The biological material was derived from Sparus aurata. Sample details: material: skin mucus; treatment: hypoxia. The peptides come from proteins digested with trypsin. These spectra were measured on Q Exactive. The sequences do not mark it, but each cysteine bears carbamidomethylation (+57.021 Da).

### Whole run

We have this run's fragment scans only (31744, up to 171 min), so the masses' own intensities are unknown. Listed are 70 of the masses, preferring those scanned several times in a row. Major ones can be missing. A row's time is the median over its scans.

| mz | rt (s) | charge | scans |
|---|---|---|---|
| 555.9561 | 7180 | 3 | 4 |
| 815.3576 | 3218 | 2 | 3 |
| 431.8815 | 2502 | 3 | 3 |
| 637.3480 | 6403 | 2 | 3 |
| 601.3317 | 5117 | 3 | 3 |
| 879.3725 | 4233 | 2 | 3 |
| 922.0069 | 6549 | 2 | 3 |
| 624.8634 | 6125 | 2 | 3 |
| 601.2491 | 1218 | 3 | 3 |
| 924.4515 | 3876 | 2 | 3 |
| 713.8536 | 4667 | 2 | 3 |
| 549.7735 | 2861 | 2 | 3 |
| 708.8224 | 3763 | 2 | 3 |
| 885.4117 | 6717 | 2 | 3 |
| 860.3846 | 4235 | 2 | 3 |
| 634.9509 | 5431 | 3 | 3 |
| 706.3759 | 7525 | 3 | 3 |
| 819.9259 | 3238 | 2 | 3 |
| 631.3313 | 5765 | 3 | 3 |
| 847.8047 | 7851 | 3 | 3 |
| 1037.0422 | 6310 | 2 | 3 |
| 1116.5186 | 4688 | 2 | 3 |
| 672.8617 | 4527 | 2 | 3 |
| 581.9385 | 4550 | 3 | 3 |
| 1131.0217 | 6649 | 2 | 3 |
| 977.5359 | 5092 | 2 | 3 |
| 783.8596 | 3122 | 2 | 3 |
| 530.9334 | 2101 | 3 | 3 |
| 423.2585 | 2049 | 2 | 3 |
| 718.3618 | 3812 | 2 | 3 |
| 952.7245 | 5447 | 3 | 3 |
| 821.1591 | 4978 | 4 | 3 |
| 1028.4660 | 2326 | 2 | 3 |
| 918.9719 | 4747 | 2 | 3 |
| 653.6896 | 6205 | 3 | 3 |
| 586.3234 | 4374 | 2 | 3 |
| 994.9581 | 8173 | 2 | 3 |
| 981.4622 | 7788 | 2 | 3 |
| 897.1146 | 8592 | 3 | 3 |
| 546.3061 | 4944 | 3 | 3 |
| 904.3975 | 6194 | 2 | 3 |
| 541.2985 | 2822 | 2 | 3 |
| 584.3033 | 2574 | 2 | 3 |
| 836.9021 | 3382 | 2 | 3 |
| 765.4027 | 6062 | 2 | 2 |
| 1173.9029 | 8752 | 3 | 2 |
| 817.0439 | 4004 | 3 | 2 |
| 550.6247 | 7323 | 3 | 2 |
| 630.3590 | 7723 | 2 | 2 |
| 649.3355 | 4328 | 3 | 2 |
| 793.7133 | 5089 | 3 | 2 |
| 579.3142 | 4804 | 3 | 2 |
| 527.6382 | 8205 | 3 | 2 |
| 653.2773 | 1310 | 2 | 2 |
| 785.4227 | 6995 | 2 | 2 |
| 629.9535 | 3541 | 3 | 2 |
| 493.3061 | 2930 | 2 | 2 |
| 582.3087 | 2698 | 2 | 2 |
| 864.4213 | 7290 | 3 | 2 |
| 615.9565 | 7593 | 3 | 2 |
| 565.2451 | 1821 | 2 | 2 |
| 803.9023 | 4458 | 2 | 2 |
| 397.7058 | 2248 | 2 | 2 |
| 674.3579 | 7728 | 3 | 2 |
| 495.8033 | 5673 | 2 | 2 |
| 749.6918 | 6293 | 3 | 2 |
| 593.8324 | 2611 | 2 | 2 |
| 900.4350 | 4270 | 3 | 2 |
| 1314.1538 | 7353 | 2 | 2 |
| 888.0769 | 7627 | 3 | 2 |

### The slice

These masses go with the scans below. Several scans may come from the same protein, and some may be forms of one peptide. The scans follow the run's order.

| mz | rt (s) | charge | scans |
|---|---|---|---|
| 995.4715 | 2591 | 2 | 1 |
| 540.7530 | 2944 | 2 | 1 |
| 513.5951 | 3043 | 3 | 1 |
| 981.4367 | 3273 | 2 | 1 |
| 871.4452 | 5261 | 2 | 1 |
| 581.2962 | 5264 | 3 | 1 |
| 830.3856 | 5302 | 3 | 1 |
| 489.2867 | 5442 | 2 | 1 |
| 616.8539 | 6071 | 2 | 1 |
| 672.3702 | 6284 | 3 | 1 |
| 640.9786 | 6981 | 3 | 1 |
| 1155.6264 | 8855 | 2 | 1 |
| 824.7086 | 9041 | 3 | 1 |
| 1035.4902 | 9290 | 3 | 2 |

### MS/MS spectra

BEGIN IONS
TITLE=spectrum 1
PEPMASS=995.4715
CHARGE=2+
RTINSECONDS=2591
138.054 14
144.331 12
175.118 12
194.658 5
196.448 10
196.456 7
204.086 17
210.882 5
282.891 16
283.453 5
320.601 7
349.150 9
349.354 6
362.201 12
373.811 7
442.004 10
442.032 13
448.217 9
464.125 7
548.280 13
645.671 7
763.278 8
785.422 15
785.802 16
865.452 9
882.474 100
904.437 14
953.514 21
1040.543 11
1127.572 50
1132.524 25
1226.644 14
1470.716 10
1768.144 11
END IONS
Peaks accounted for: 175.118: y1 +R, 785.422: y7, 882.474: y8 +P, 953.514: y9 +A, 1040.543: y10 +S, 1127.572: y11 +S, 1226.644: y12 +V, 865.452: y8-NH3
Proposed peptide: SMATEDQVSSAPPSAQQVR isolated at M+1 (90%)
Protein: Bridge-like lipid transfer protein family member 3B (BLTP3B, A0A671VSM0)

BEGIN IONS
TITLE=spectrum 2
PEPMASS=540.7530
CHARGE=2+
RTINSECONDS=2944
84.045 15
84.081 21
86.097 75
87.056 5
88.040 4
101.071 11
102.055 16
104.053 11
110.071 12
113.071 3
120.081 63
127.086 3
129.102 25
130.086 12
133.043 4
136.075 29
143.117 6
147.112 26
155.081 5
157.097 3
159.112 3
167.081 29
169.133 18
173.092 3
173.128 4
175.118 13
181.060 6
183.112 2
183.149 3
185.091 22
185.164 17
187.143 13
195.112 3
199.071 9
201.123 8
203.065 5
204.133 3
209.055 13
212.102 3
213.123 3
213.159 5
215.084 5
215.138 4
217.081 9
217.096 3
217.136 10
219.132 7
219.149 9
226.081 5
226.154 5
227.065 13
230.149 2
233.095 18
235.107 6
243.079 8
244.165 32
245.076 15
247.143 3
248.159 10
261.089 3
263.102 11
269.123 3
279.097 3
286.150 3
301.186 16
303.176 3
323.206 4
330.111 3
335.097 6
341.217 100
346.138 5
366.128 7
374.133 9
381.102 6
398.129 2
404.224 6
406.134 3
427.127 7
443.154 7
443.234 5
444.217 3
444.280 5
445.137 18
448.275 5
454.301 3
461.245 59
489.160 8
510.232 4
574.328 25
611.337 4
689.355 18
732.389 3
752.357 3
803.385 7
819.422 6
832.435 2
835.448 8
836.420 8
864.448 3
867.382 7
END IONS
Peaks accounted for: 175.118: y1 +R, 303.176: y2 +Q, 404.224: y3 +T, 461.245: y4 +G, 574.328: y5 +I, 689.355: y6 +D, 836.420: y7 +F, 245.076: b2 +ED, 286.150: y2-NH3, 443.234: y4-H2O, 444.217: y4-NH3, 227.065: b2-H2O, 374.133: b3-H2O, 489.160: b4-H2O, 102.055: a1, 217.081: a2, 84.045: E-H2O immonium, 86.097: L/I immonium, 88.040: D immonium, 101.071: Q immonium, 120.081: F immonium
Proposed peptide: EDFDIGTQR (99%)
Protein: Interferon-induced GTP-binding protein Mx (Mx3, C0L0J3)

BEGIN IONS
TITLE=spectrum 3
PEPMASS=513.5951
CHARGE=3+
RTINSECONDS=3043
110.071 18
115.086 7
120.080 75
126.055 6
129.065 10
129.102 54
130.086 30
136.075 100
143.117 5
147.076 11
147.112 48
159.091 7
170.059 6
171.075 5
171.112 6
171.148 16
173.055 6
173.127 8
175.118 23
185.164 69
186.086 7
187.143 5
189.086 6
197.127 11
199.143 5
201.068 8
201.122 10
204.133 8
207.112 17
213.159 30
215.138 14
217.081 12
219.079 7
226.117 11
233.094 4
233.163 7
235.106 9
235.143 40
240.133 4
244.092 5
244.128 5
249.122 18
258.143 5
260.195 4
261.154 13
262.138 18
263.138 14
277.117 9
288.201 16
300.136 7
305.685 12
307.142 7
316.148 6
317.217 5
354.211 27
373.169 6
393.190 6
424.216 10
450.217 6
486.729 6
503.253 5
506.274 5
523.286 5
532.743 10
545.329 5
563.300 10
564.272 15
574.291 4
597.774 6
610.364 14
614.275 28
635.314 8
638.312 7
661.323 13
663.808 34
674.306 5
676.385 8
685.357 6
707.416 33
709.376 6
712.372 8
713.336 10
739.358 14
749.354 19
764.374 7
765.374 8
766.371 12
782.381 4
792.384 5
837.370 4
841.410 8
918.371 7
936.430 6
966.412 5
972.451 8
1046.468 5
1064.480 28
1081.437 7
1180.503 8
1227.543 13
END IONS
Peaks accounted for: 147.112: y1 +K, 262.138: y2 +D, 1064.480: y9, 532.743: y9++, 1227.543: y10 +Y, 614.275: y10++, 663.808: y11++ +V, 713.336: y12++ +V, 213.159: b2 +IV, 129.102: y1-H2O, 130.086: y1-NH3, 244.128: y2-H2O, 373.169: y3-H2O, 1046.468: y9-H2O, 185.164: a2, 316.148: int(SLD), 136.075: Y immonium
Proposed peptide: IVVYSLDRSDEDK (99%)
Protein: Eukaryotic translation initiation factor 4 gamma 2 (EIF4G2, A0A671XJ53)

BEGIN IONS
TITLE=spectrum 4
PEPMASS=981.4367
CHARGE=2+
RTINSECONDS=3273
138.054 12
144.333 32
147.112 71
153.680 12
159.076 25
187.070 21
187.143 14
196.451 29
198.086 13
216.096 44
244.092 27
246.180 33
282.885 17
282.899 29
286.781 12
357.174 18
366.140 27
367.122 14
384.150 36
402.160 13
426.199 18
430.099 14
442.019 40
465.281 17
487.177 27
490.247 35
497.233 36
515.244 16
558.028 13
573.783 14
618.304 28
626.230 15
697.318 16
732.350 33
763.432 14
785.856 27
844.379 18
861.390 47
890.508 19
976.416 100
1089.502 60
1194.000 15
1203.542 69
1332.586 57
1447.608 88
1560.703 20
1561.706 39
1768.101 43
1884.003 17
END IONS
Peaks accounted for: 147.112: y1 +K, 246.180: y2 +V, 490.247: y4 +DE, 618.304: y5 +Q, 732.350: y6 +N, 861.390: y7 +E, 976.416: y8 +D, 1089.502: y9 +L, 1203.542: y10 +N, 1332.586: y11 +E, 1447.608: y12 +D, 1560.703: y13 +L, 187.070: b2 +GE, 244.092: b3 +G, 402.160: b5 +GT, 515.244: b6 +L, 384.150: b5-H2O, 497.233: b6-H2O, 159.076: a2, 216.096: a3, 357.174: int(ENL), 487.177: int(DENQ)
Proposed peptide: GEGGTLDENLDENQDEVK (99%)
Protein: Zinc finger, FYVE domain containing 19 (ZFYVE19, A0A671XJH6)

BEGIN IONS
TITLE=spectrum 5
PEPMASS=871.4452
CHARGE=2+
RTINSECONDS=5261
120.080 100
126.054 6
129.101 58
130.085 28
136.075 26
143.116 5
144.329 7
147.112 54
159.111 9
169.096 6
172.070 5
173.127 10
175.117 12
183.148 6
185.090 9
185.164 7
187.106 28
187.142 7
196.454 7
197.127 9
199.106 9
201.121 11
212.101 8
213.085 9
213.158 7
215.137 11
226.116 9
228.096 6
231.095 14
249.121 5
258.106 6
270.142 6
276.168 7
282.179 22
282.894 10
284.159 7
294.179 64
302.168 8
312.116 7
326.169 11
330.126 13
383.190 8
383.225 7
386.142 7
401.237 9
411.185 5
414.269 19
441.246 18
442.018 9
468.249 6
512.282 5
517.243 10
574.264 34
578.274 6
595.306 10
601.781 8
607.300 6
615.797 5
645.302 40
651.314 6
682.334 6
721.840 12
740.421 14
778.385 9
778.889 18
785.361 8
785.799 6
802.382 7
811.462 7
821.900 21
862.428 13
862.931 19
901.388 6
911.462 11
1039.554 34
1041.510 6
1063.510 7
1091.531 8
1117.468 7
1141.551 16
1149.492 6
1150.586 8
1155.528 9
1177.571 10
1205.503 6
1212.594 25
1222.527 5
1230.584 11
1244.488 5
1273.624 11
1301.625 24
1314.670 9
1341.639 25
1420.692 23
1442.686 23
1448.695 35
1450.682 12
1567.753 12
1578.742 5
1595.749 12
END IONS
Peaks accounted for: 147.112: y1 +K, 294.179: y2 +F, 441.246: y3 +F, 512.282: y4 +A, 911.462: y7 +REN, 1141.551: y9 +TE, 1212.594: y10 +A, 1341.639: y11 +E, 1442.686: y12 +T, 721.840: y12++, 778.385: y13++ +L, 821.900: y14++ +S, 187.106: b2 +VS, 401.237: b4 +LT, 1230.584: b11, 615.797: b11++, 1301.625: b12 +A, 651.314: b12++, 1448.695: b13 +F, 1595.749: b14 +F, 129.101: y1-H2O, 130.085: y1-NH3, 276.168: y2-H2O, 169.096: b2-H2O, 282.179: b3-H2O, 383.225: b4-H2O, 1578.742: b14-NH3, 159.111: a2, 1273.624: a12, 1420.692: a13, 1567.753: a14, 862.428: precursor-H2O++, 862.931: precursor-NH3++, 173.127: int(SL-CO), 187.142: int(LT-CO), 197.127: int(LT-H2O), 201.121: int(SL), 213.085: int(TE-H2O), 215.137: int(LT), 231.095: int(TE), 284.159: int(SLT-H2O), 302.168: int(SLT), 120.080: F immonium
Proposed peptide: VSLTEATERENAFFK (99%)
Protein: Interferon-induced GTP-binding protein Mx (Mx3, C0L0J3)

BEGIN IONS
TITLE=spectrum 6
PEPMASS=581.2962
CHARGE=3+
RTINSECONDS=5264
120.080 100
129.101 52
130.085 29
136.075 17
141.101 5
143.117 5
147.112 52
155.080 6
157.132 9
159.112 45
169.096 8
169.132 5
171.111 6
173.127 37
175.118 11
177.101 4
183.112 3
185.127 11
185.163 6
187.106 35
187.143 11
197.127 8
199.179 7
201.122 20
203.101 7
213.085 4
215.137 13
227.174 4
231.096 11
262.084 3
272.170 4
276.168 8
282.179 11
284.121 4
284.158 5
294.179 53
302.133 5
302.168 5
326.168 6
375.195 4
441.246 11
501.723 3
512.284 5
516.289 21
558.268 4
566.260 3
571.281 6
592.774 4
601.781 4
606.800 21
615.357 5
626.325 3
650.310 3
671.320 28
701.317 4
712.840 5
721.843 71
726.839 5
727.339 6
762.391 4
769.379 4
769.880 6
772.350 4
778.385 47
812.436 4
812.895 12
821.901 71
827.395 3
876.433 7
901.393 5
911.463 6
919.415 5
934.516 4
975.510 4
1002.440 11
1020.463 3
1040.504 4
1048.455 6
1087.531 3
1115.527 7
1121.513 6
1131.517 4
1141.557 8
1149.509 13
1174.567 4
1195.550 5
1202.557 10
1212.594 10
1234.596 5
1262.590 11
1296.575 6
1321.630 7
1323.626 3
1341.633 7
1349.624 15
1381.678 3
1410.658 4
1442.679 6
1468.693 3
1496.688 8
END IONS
Same neutral mass as scan 5, in a different charge state and at about the same time. Shared peaks include that scan's y7, y9, y10, y11, y12, y12++, y13++ and y14++.
Peaks accounted for: 147.112: y1 +K, 294.179: y2 +F, 441.246: y3 +F, 512.284: y4 +A, 626.325: y5 +N, 911.463: y7 +RE, 1040.504: y8 +E, 1141.557: y9 +T, 571.281: y9++, 1212.594: y10 +A, 606.800: y10++, 1341.633: y11 +E, 671.320: y11++, 1442.679: y12 +T, 721.843: y12++, 778.385: y13++ +L, 821.901: y14++ +S, 187.106: b2 +VS, 129.101: y1-H2O, 130.085: y1-NH3, 276.168: y2-H2O, 1323.626: y11-H2O, 712.840: y12-H2O++, 769.379: y13-H2O++, 812.895: y14-H2O++, 169.096: b2-H2O, 282.179: b3-H2O, 159.112: a2, 173.127: int(SL-CO), 183.112: int(SL-H2O), 187.143: int(LT-CO), 197.127: int(LT-H2O), 201.122: int(SL), 203.101: int(TE-CO), 213.085: int(TE-H2O), 215.137: int(LT), 231.096: int(TE), 284.121: int(TEA-H2O), 284.158: int(SLT-H2O), 302.133: int(TEA), 302.168: int(SLT), 120.080: F immonium, 769.880: y13-H2O++ M+1
Proposed peptide: VSLTEATERENAFFK (99%)
Protein: Interferon-induced GTP-binding protein Mx (Mx3, C0L0J3)

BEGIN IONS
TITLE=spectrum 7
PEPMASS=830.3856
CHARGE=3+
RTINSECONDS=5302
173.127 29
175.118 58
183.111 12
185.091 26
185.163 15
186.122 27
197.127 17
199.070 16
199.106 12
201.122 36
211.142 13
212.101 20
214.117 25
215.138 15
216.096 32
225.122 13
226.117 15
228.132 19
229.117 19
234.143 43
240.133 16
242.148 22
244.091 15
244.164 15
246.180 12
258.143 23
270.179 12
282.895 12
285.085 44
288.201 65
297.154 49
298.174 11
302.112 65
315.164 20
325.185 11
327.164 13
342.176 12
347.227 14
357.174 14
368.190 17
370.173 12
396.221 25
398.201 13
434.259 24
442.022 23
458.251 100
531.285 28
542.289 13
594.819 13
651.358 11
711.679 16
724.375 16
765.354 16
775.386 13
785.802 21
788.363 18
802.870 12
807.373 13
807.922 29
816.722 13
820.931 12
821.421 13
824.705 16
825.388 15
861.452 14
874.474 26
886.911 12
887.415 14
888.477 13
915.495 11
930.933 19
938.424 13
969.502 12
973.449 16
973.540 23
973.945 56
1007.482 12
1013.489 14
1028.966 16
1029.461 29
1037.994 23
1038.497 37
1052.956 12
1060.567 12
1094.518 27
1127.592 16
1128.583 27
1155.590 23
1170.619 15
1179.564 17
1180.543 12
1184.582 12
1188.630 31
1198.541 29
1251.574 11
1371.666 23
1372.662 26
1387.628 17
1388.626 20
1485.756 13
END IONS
Peaks accounted for: 234.143: y2 +SK, 347.227: y3 +I, 434.259: y4 +S, 807.373: y7 +EED, 1007.482: y9 +SL, 1387.628: y12 +HQD, 886.911: y16++, 973.945: y18++ +SS, 1094.518: y20++ +IQ, 302.112: b2 +WD, 887.415: b8, 1028.966: y19-H2O++, 1029.461: y19-NH3++, 824.705: precursor-NH3+++, 1388.626: y12 M+1
Proposed peptide: WDIQSSGLSQHQDSLEEDSISK (99%)
Protein: Elongation factor-like 1 (EFL1, A0A671UHT3)

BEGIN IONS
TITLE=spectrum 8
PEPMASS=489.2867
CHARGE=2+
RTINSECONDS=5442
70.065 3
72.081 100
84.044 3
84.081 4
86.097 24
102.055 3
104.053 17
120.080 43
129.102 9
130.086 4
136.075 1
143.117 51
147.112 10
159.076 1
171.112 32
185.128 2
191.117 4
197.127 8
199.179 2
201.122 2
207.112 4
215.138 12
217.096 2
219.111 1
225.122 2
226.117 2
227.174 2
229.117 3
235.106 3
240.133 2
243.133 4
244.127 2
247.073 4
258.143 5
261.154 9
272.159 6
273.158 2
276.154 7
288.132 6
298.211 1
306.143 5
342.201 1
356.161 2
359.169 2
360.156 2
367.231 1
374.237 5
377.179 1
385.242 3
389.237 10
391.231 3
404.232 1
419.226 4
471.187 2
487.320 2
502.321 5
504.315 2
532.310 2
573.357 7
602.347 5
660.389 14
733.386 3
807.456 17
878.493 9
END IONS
Peaks accounted for: 147.112: y1 +K, 276.154: y2 +E, 389.237: y3 +I, 502.321: y4 +L, 573.357: y5 +A, 660.389: y6 +S, 807.456: y7 +F, 404.232: y7++, 878.493: y8 +A, 171.112: b2 +VA, 129.102: y1-H2O, 130.086: y1-NH3, 258.143: y2-H2O, 143.117: a2, 159.076: int(SA), 185.128: int(AL), 191.117: int(AF-CO), 199.179: int(LI-CO), 207.112: int(FS-CO), 217.096: int(FS-H2O), 219.111: int(AF), 227.174: int(LI), 235.106: int(FS), 272.159: int(SAL), 288.132: int(AFS-H2O), 298.211: int(ALI), 306.143: int(AFS), 377.179: int(AFSA), 385.242: int(SALI), 419.226: int(FSAL), 72.081: V immonium, 84.044: E-H2O immonium, 84.081: K-NH3 immonium, 86.097: L/I immonium, 102.055: E immonium, 120.080: F immonium
Proposed peptide: VAFSALIEK (99%)
Protein: Complement C1q-like protein 4 (LOC115590163, A0A671VUP3)
Another precursor seems to contribute: ELMDILNK, 2+, precursor 488.26. Ions: 243.133: b2, 261.154: y2, 374.237: y3, 487.320: y4, 602.347: y5, 733.386: y6

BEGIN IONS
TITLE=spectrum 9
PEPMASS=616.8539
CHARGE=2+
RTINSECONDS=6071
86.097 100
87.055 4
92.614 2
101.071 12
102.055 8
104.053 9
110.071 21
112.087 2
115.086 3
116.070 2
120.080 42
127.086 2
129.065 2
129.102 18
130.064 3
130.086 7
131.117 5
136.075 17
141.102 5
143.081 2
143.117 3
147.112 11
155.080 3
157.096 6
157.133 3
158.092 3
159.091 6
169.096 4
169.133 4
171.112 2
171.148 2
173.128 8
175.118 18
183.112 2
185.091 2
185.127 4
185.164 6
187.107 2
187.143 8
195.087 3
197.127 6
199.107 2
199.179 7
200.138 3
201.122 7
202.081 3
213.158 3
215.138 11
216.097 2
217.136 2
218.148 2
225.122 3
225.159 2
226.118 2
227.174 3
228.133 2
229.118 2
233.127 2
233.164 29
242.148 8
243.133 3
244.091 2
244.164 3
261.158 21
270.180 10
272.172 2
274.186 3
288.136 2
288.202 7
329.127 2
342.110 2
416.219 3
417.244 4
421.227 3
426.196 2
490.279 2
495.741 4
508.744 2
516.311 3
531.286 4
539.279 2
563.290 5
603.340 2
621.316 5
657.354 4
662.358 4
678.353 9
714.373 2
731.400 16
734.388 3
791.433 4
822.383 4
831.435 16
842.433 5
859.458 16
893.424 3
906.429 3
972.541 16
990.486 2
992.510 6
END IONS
Peaks accounted for: 175.118: y1 +R, 288.202: y2 +L, 417.244: y3 +E, 516.311: y4 +V, 731.400: y6 +NT, 859.458: y7 +Q, 972.541: y8 +L, 261.158: b2 +FL, 158.092: y1-NH3, 714.373: y6-NH3, 842.433: y7-NH3, 421.227: y7-H2O++, 233.164: a2, 173.128: int(TV-CO), 183.112: int(TV-H2O), 199.179: int(LL-CO), 201.122: int(TV), 216.097: int(NT), 227.174: int(LL), 229.118: int(VE), 242.148: int(LQ), 86.097: L/I immonium, 87.055: N immonium, 101.071: Q immonium, 102.055: E immonium, 112.087: R-NH3 immonium, 120.080: F immonium
Proposed peptide: FLLQNTVELR (99%)
Protein: Eukaryotic translation initiation factor 4 gamma 2 (EIF4G2, A0A671XJ53)
Another precursor seems to contribute: ELSNLFQEVR, 2+, precursor 617.83. Ions: 243.133: b2, 274.186: y2, 531.286: y4, 678.353: y5, 791.433: y6, 992.510: y8

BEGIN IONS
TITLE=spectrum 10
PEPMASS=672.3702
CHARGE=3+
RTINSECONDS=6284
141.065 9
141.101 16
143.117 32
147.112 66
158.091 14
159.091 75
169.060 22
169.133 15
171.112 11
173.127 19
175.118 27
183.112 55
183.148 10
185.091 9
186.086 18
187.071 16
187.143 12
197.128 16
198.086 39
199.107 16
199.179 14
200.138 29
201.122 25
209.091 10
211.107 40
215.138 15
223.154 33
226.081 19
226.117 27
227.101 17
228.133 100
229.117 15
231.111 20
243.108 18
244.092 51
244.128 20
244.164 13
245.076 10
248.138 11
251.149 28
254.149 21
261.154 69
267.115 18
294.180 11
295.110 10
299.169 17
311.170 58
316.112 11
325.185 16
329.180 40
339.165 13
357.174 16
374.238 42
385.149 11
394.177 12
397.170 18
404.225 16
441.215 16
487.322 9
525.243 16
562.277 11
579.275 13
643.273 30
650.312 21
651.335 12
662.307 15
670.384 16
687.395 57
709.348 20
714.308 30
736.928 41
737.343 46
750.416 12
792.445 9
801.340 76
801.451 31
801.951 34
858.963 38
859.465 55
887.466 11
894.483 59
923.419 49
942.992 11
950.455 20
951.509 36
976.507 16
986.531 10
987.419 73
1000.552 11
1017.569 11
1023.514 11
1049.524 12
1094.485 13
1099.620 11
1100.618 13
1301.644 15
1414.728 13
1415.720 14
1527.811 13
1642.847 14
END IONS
Peaks accounted for: 147.112: y1 +K, 261.154: y2 +N, 374.238: y3 +L, 487.322: y4 +I, 244.164: y4++, 1017.569: y9, 687.395: y12++ +SLR, 736.928: y13++ +V, 801.451: y14++ +E, 858.963: y15++ +D, 894.483: y16++ +A, 951.509: y17++ +N, 228.133: b2 +LN, 299.169: b3 +A, 244.128: y2-NH3, 792.445: y14-H2O++, 942.992: y17-NH3++, 211.107: b2-NH3, 397.170: b4-NH3, 200.138: a2, 316.112: int(ADE), 801.951: y14++ M+1, 859.465: y15++ M+1
Proposed peptide: LNADEVSLRPAQSFILNK (99%)
Protein: Eukaryotic translation initiation factor 4 gamma 2 (EIF4G2, A0A671XJ53)

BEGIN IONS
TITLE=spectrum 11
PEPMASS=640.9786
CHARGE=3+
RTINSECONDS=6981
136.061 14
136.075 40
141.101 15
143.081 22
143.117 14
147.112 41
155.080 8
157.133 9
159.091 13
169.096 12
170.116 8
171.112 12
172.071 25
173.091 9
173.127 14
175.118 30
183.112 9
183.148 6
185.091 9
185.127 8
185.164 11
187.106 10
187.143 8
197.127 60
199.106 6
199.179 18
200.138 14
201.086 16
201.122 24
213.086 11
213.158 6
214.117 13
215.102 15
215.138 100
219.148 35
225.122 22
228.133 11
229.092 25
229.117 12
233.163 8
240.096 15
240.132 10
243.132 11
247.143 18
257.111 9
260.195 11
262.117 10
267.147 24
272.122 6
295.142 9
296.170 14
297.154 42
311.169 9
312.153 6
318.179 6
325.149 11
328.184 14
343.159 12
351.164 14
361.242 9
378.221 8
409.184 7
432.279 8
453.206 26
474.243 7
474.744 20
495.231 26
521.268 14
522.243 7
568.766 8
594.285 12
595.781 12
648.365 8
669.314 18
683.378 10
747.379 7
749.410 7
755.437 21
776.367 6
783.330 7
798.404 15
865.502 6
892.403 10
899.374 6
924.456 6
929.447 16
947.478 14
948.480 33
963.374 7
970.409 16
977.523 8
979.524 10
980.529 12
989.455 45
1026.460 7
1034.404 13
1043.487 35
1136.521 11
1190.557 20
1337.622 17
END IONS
Peaks accounted for: 147.112: y1 +K, 260.195: y2 +L, 361.242: y3 +T, 432.279: y4 +A, 683.378: y6 +NH, 798.404: y7 +D, 929.447: y8 +M, 1043.487: y9 +N, 522.243: y9++, 1190.557: y10 +F, 595.781: y10++, 1337.622: y11 +F, 669.314: y11++, 243.132: b2 +EI, 1026.460: y9-NH3, 225.122: b2-H2O, 453.206: b5-H2O, 215.138: a2, 229.092: int(GNG), 318.179: int(GIF), 409.184: int(FFN)
Proposed peptide: EIGNGIFFNMDNHATLK (99%)
Protein: Interferon-induced GTP-binding protein Mx (Mx3, C0L0J3)
Another precursor seems to contribute: AAAEIDVLFPGYTHMQR, 3+, precursor 640.32. Ions: 143.081: b2, 175.118: y1, 214.117: b3, 343.159: b4, 892.403: y7, 989.455: y8, 1136.521: y9

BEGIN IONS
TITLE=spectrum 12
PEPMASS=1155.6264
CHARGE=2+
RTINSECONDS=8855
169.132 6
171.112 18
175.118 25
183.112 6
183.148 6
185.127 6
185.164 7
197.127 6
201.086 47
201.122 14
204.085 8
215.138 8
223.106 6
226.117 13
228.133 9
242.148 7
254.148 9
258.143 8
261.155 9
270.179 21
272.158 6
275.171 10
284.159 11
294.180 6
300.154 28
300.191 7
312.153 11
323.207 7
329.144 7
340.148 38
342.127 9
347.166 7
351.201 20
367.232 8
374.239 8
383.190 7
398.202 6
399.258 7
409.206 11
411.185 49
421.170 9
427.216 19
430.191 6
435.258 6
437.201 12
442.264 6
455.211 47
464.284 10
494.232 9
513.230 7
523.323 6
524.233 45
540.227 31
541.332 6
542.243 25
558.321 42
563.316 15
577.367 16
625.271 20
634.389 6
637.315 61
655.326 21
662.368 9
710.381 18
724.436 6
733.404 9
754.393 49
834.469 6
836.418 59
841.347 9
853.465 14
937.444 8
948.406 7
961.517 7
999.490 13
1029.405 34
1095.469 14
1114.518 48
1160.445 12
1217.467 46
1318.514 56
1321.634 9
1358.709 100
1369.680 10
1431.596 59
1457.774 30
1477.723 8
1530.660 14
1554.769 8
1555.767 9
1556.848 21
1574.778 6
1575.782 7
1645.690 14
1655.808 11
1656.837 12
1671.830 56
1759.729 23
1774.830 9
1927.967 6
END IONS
Peaks accounted for: 662.368: y6, 733.404: y7 +A, 961.517: y9 +DI, 1358.709: y13, 1457.774: y14 +V, 1556.848: y15 +V, 342.127: b3 +(-17.03)-QET, 455.211: b4 +I, 542.243: b5 +S, 655.326: b6 +L, 754.393: b7 +V, 853.465: b8 +V, 442.264: y4-H2O, 437.201: b4-H2O, 524.233: b5-H2O, 637.315: b6-H2O, 427.216: a4, 284.159: int(VPS), 300.154: int(DIA), 300.191: int(SLV), 329.144: int(NVD), 398.202: int(VPSN), 399.258: int(SLVV), 513.230: int(PSNVD)
Proposed peptide: (-17.03)-QETISLVVVPSNVDIATTEALK (90%)
Protein: Interferon-induced GTP-binding protein Mx (Mx3, C0L0J3)
Another precursor seems to contribute: VAVITGITGQDGSYLAEFLLNK, 2+, precursor 1155.13. Ions: 171.112: b2, 261.155: y2, 270.179: b3, 374.239: y3, 541.332: b6, 634.389: y5, 834.469: y7, 1554.769: y14, 1655.808: y15

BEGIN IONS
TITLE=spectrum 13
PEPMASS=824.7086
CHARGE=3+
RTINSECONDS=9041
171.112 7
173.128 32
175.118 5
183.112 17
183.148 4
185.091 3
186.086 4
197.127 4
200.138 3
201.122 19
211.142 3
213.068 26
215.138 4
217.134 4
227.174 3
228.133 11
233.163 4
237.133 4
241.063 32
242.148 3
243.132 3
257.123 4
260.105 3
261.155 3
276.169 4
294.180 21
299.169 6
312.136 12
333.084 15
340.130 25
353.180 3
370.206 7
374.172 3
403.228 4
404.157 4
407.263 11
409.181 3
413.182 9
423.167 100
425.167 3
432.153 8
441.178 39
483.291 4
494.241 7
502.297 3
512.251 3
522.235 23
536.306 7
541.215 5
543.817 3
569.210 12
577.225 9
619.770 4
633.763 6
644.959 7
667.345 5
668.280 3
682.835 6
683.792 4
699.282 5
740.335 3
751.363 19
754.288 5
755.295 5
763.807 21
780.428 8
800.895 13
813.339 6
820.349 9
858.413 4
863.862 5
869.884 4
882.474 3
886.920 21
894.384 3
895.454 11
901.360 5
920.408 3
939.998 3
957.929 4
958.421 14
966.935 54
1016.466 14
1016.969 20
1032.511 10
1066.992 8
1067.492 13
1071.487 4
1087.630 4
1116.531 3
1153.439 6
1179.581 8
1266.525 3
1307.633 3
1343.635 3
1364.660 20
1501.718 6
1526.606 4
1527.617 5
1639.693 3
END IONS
Peaks accounted for: none
Proposed peptide: unidentified

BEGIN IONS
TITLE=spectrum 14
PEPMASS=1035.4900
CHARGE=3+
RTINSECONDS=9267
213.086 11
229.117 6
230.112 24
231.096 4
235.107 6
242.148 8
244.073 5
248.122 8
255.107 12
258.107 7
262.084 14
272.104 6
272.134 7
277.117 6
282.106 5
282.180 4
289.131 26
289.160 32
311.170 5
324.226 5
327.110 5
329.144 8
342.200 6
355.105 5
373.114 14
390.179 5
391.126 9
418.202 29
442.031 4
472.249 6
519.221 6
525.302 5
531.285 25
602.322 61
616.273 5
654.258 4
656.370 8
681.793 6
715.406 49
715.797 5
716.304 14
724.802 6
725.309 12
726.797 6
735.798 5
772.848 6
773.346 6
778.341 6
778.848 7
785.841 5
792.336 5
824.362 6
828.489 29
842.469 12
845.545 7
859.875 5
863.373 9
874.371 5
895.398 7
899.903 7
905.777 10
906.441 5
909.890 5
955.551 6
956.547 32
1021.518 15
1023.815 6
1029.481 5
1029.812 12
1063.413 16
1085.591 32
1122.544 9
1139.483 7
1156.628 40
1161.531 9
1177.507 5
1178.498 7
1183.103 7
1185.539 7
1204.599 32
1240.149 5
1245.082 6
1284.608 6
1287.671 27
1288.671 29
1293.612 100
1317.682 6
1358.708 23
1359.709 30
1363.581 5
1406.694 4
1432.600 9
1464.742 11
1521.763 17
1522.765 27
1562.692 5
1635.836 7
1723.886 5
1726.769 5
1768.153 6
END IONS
Peaks accounted for: 289.160: y2 +NR, 418.202: y3 +E, 531.285: y4 +L, 602.322: y5 +A, 715.406: y6 +I, 828.489: y7 +L, 956.547: y8 +Q, 1085.591: y9 +E, 1156.628: y10 +A, 1287.671: y11 +M, 1358.708: y12 +A, 1521.763: y13 +Y, 272.134: y2-NH3, 726.797: b14-H2O++, 1029.481: precursor-H2O+++, 1029.812: precursor-NH3+++, 329.144: int(AEQ), 1288.671: y11 M+1, 1359.709: y12 M+1, 1522.765: y13 M+1
Proposed peptide: M(+15.99)STSKSNMSDLGQSLYAMAEQLIALENR (50%); else MSTSKSNM(+15.99)SDLGQSLYAMAEQLIALENR (40%)
The peaks do not settle the modification site.
Protein: Complement C1q-like protein 4 (LOC115590163, A0A671VUP3)

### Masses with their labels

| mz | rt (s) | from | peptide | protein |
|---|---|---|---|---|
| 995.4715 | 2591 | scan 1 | SMATEDQVSSAPPSAQQVR isolated at M+1 | BLTP3B |
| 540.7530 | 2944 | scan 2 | EDFDIGTQR | Mx3 |
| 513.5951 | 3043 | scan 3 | IVVYSLDRSDEDK | EIF4G2 |
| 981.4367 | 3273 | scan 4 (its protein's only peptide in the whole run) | GEGGTLDENLDENQDEVK | ZFYVE19 (rests on one peptide) |
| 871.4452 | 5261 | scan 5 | VSLTEATERENAFFK | Mx3 |
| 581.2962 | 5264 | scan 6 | VSLTEATERENAFFK | Mx3 |
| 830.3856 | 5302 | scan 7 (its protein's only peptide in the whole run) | WDIQSSGLSQHQDSLEEDSISK | EFL1 (rests on one peptide) |
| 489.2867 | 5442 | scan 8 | VAFSALIEK | Complement C1q-like protein 4 (A0A671VUP3) |
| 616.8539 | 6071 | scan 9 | FLLQNTVELR | EIF4G2 |
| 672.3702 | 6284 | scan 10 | LNADEVSLRPAQSFILNK | EIF4G2 |
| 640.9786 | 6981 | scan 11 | EIGNGIFFNMDNHATLK | Mx3 |
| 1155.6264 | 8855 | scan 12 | (-17.03)-QETISLVVVPSNVDIATTEALK | Mx3 |
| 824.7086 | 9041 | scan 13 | unlabelled | - |
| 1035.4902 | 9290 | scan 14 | M(+15.99)STSKSNMSDLGQSLYAMAEQLIALENR (site uncertain) | Complement C1q-like protein 4 (A0A671VUP3) |

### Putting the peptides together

- Scans 2, 5, 6, 11 and 12: 4 peptides of Interferon-induced GTP-binding protein Mx (Mx3, C0L0J3). These scans cover residues 172-193, 253-267, 522-538 and 595-603 of its 623 residues.
- Scans 3, 9 and 10: 3 peptides of Eukaryotic translation initiation factor 4 gamma 2 (EIF4G2, A0A671XJ53). These scans cover residues 320-329, 493-510 and 602-614 of its 923 residues.
- Scans 8 and 14: 2 peptides of Complement C1q-like protein 4 (LOC115590163, A0A671VUP3). These scans cover residues 1-28 and 39-47 of its 168 residues.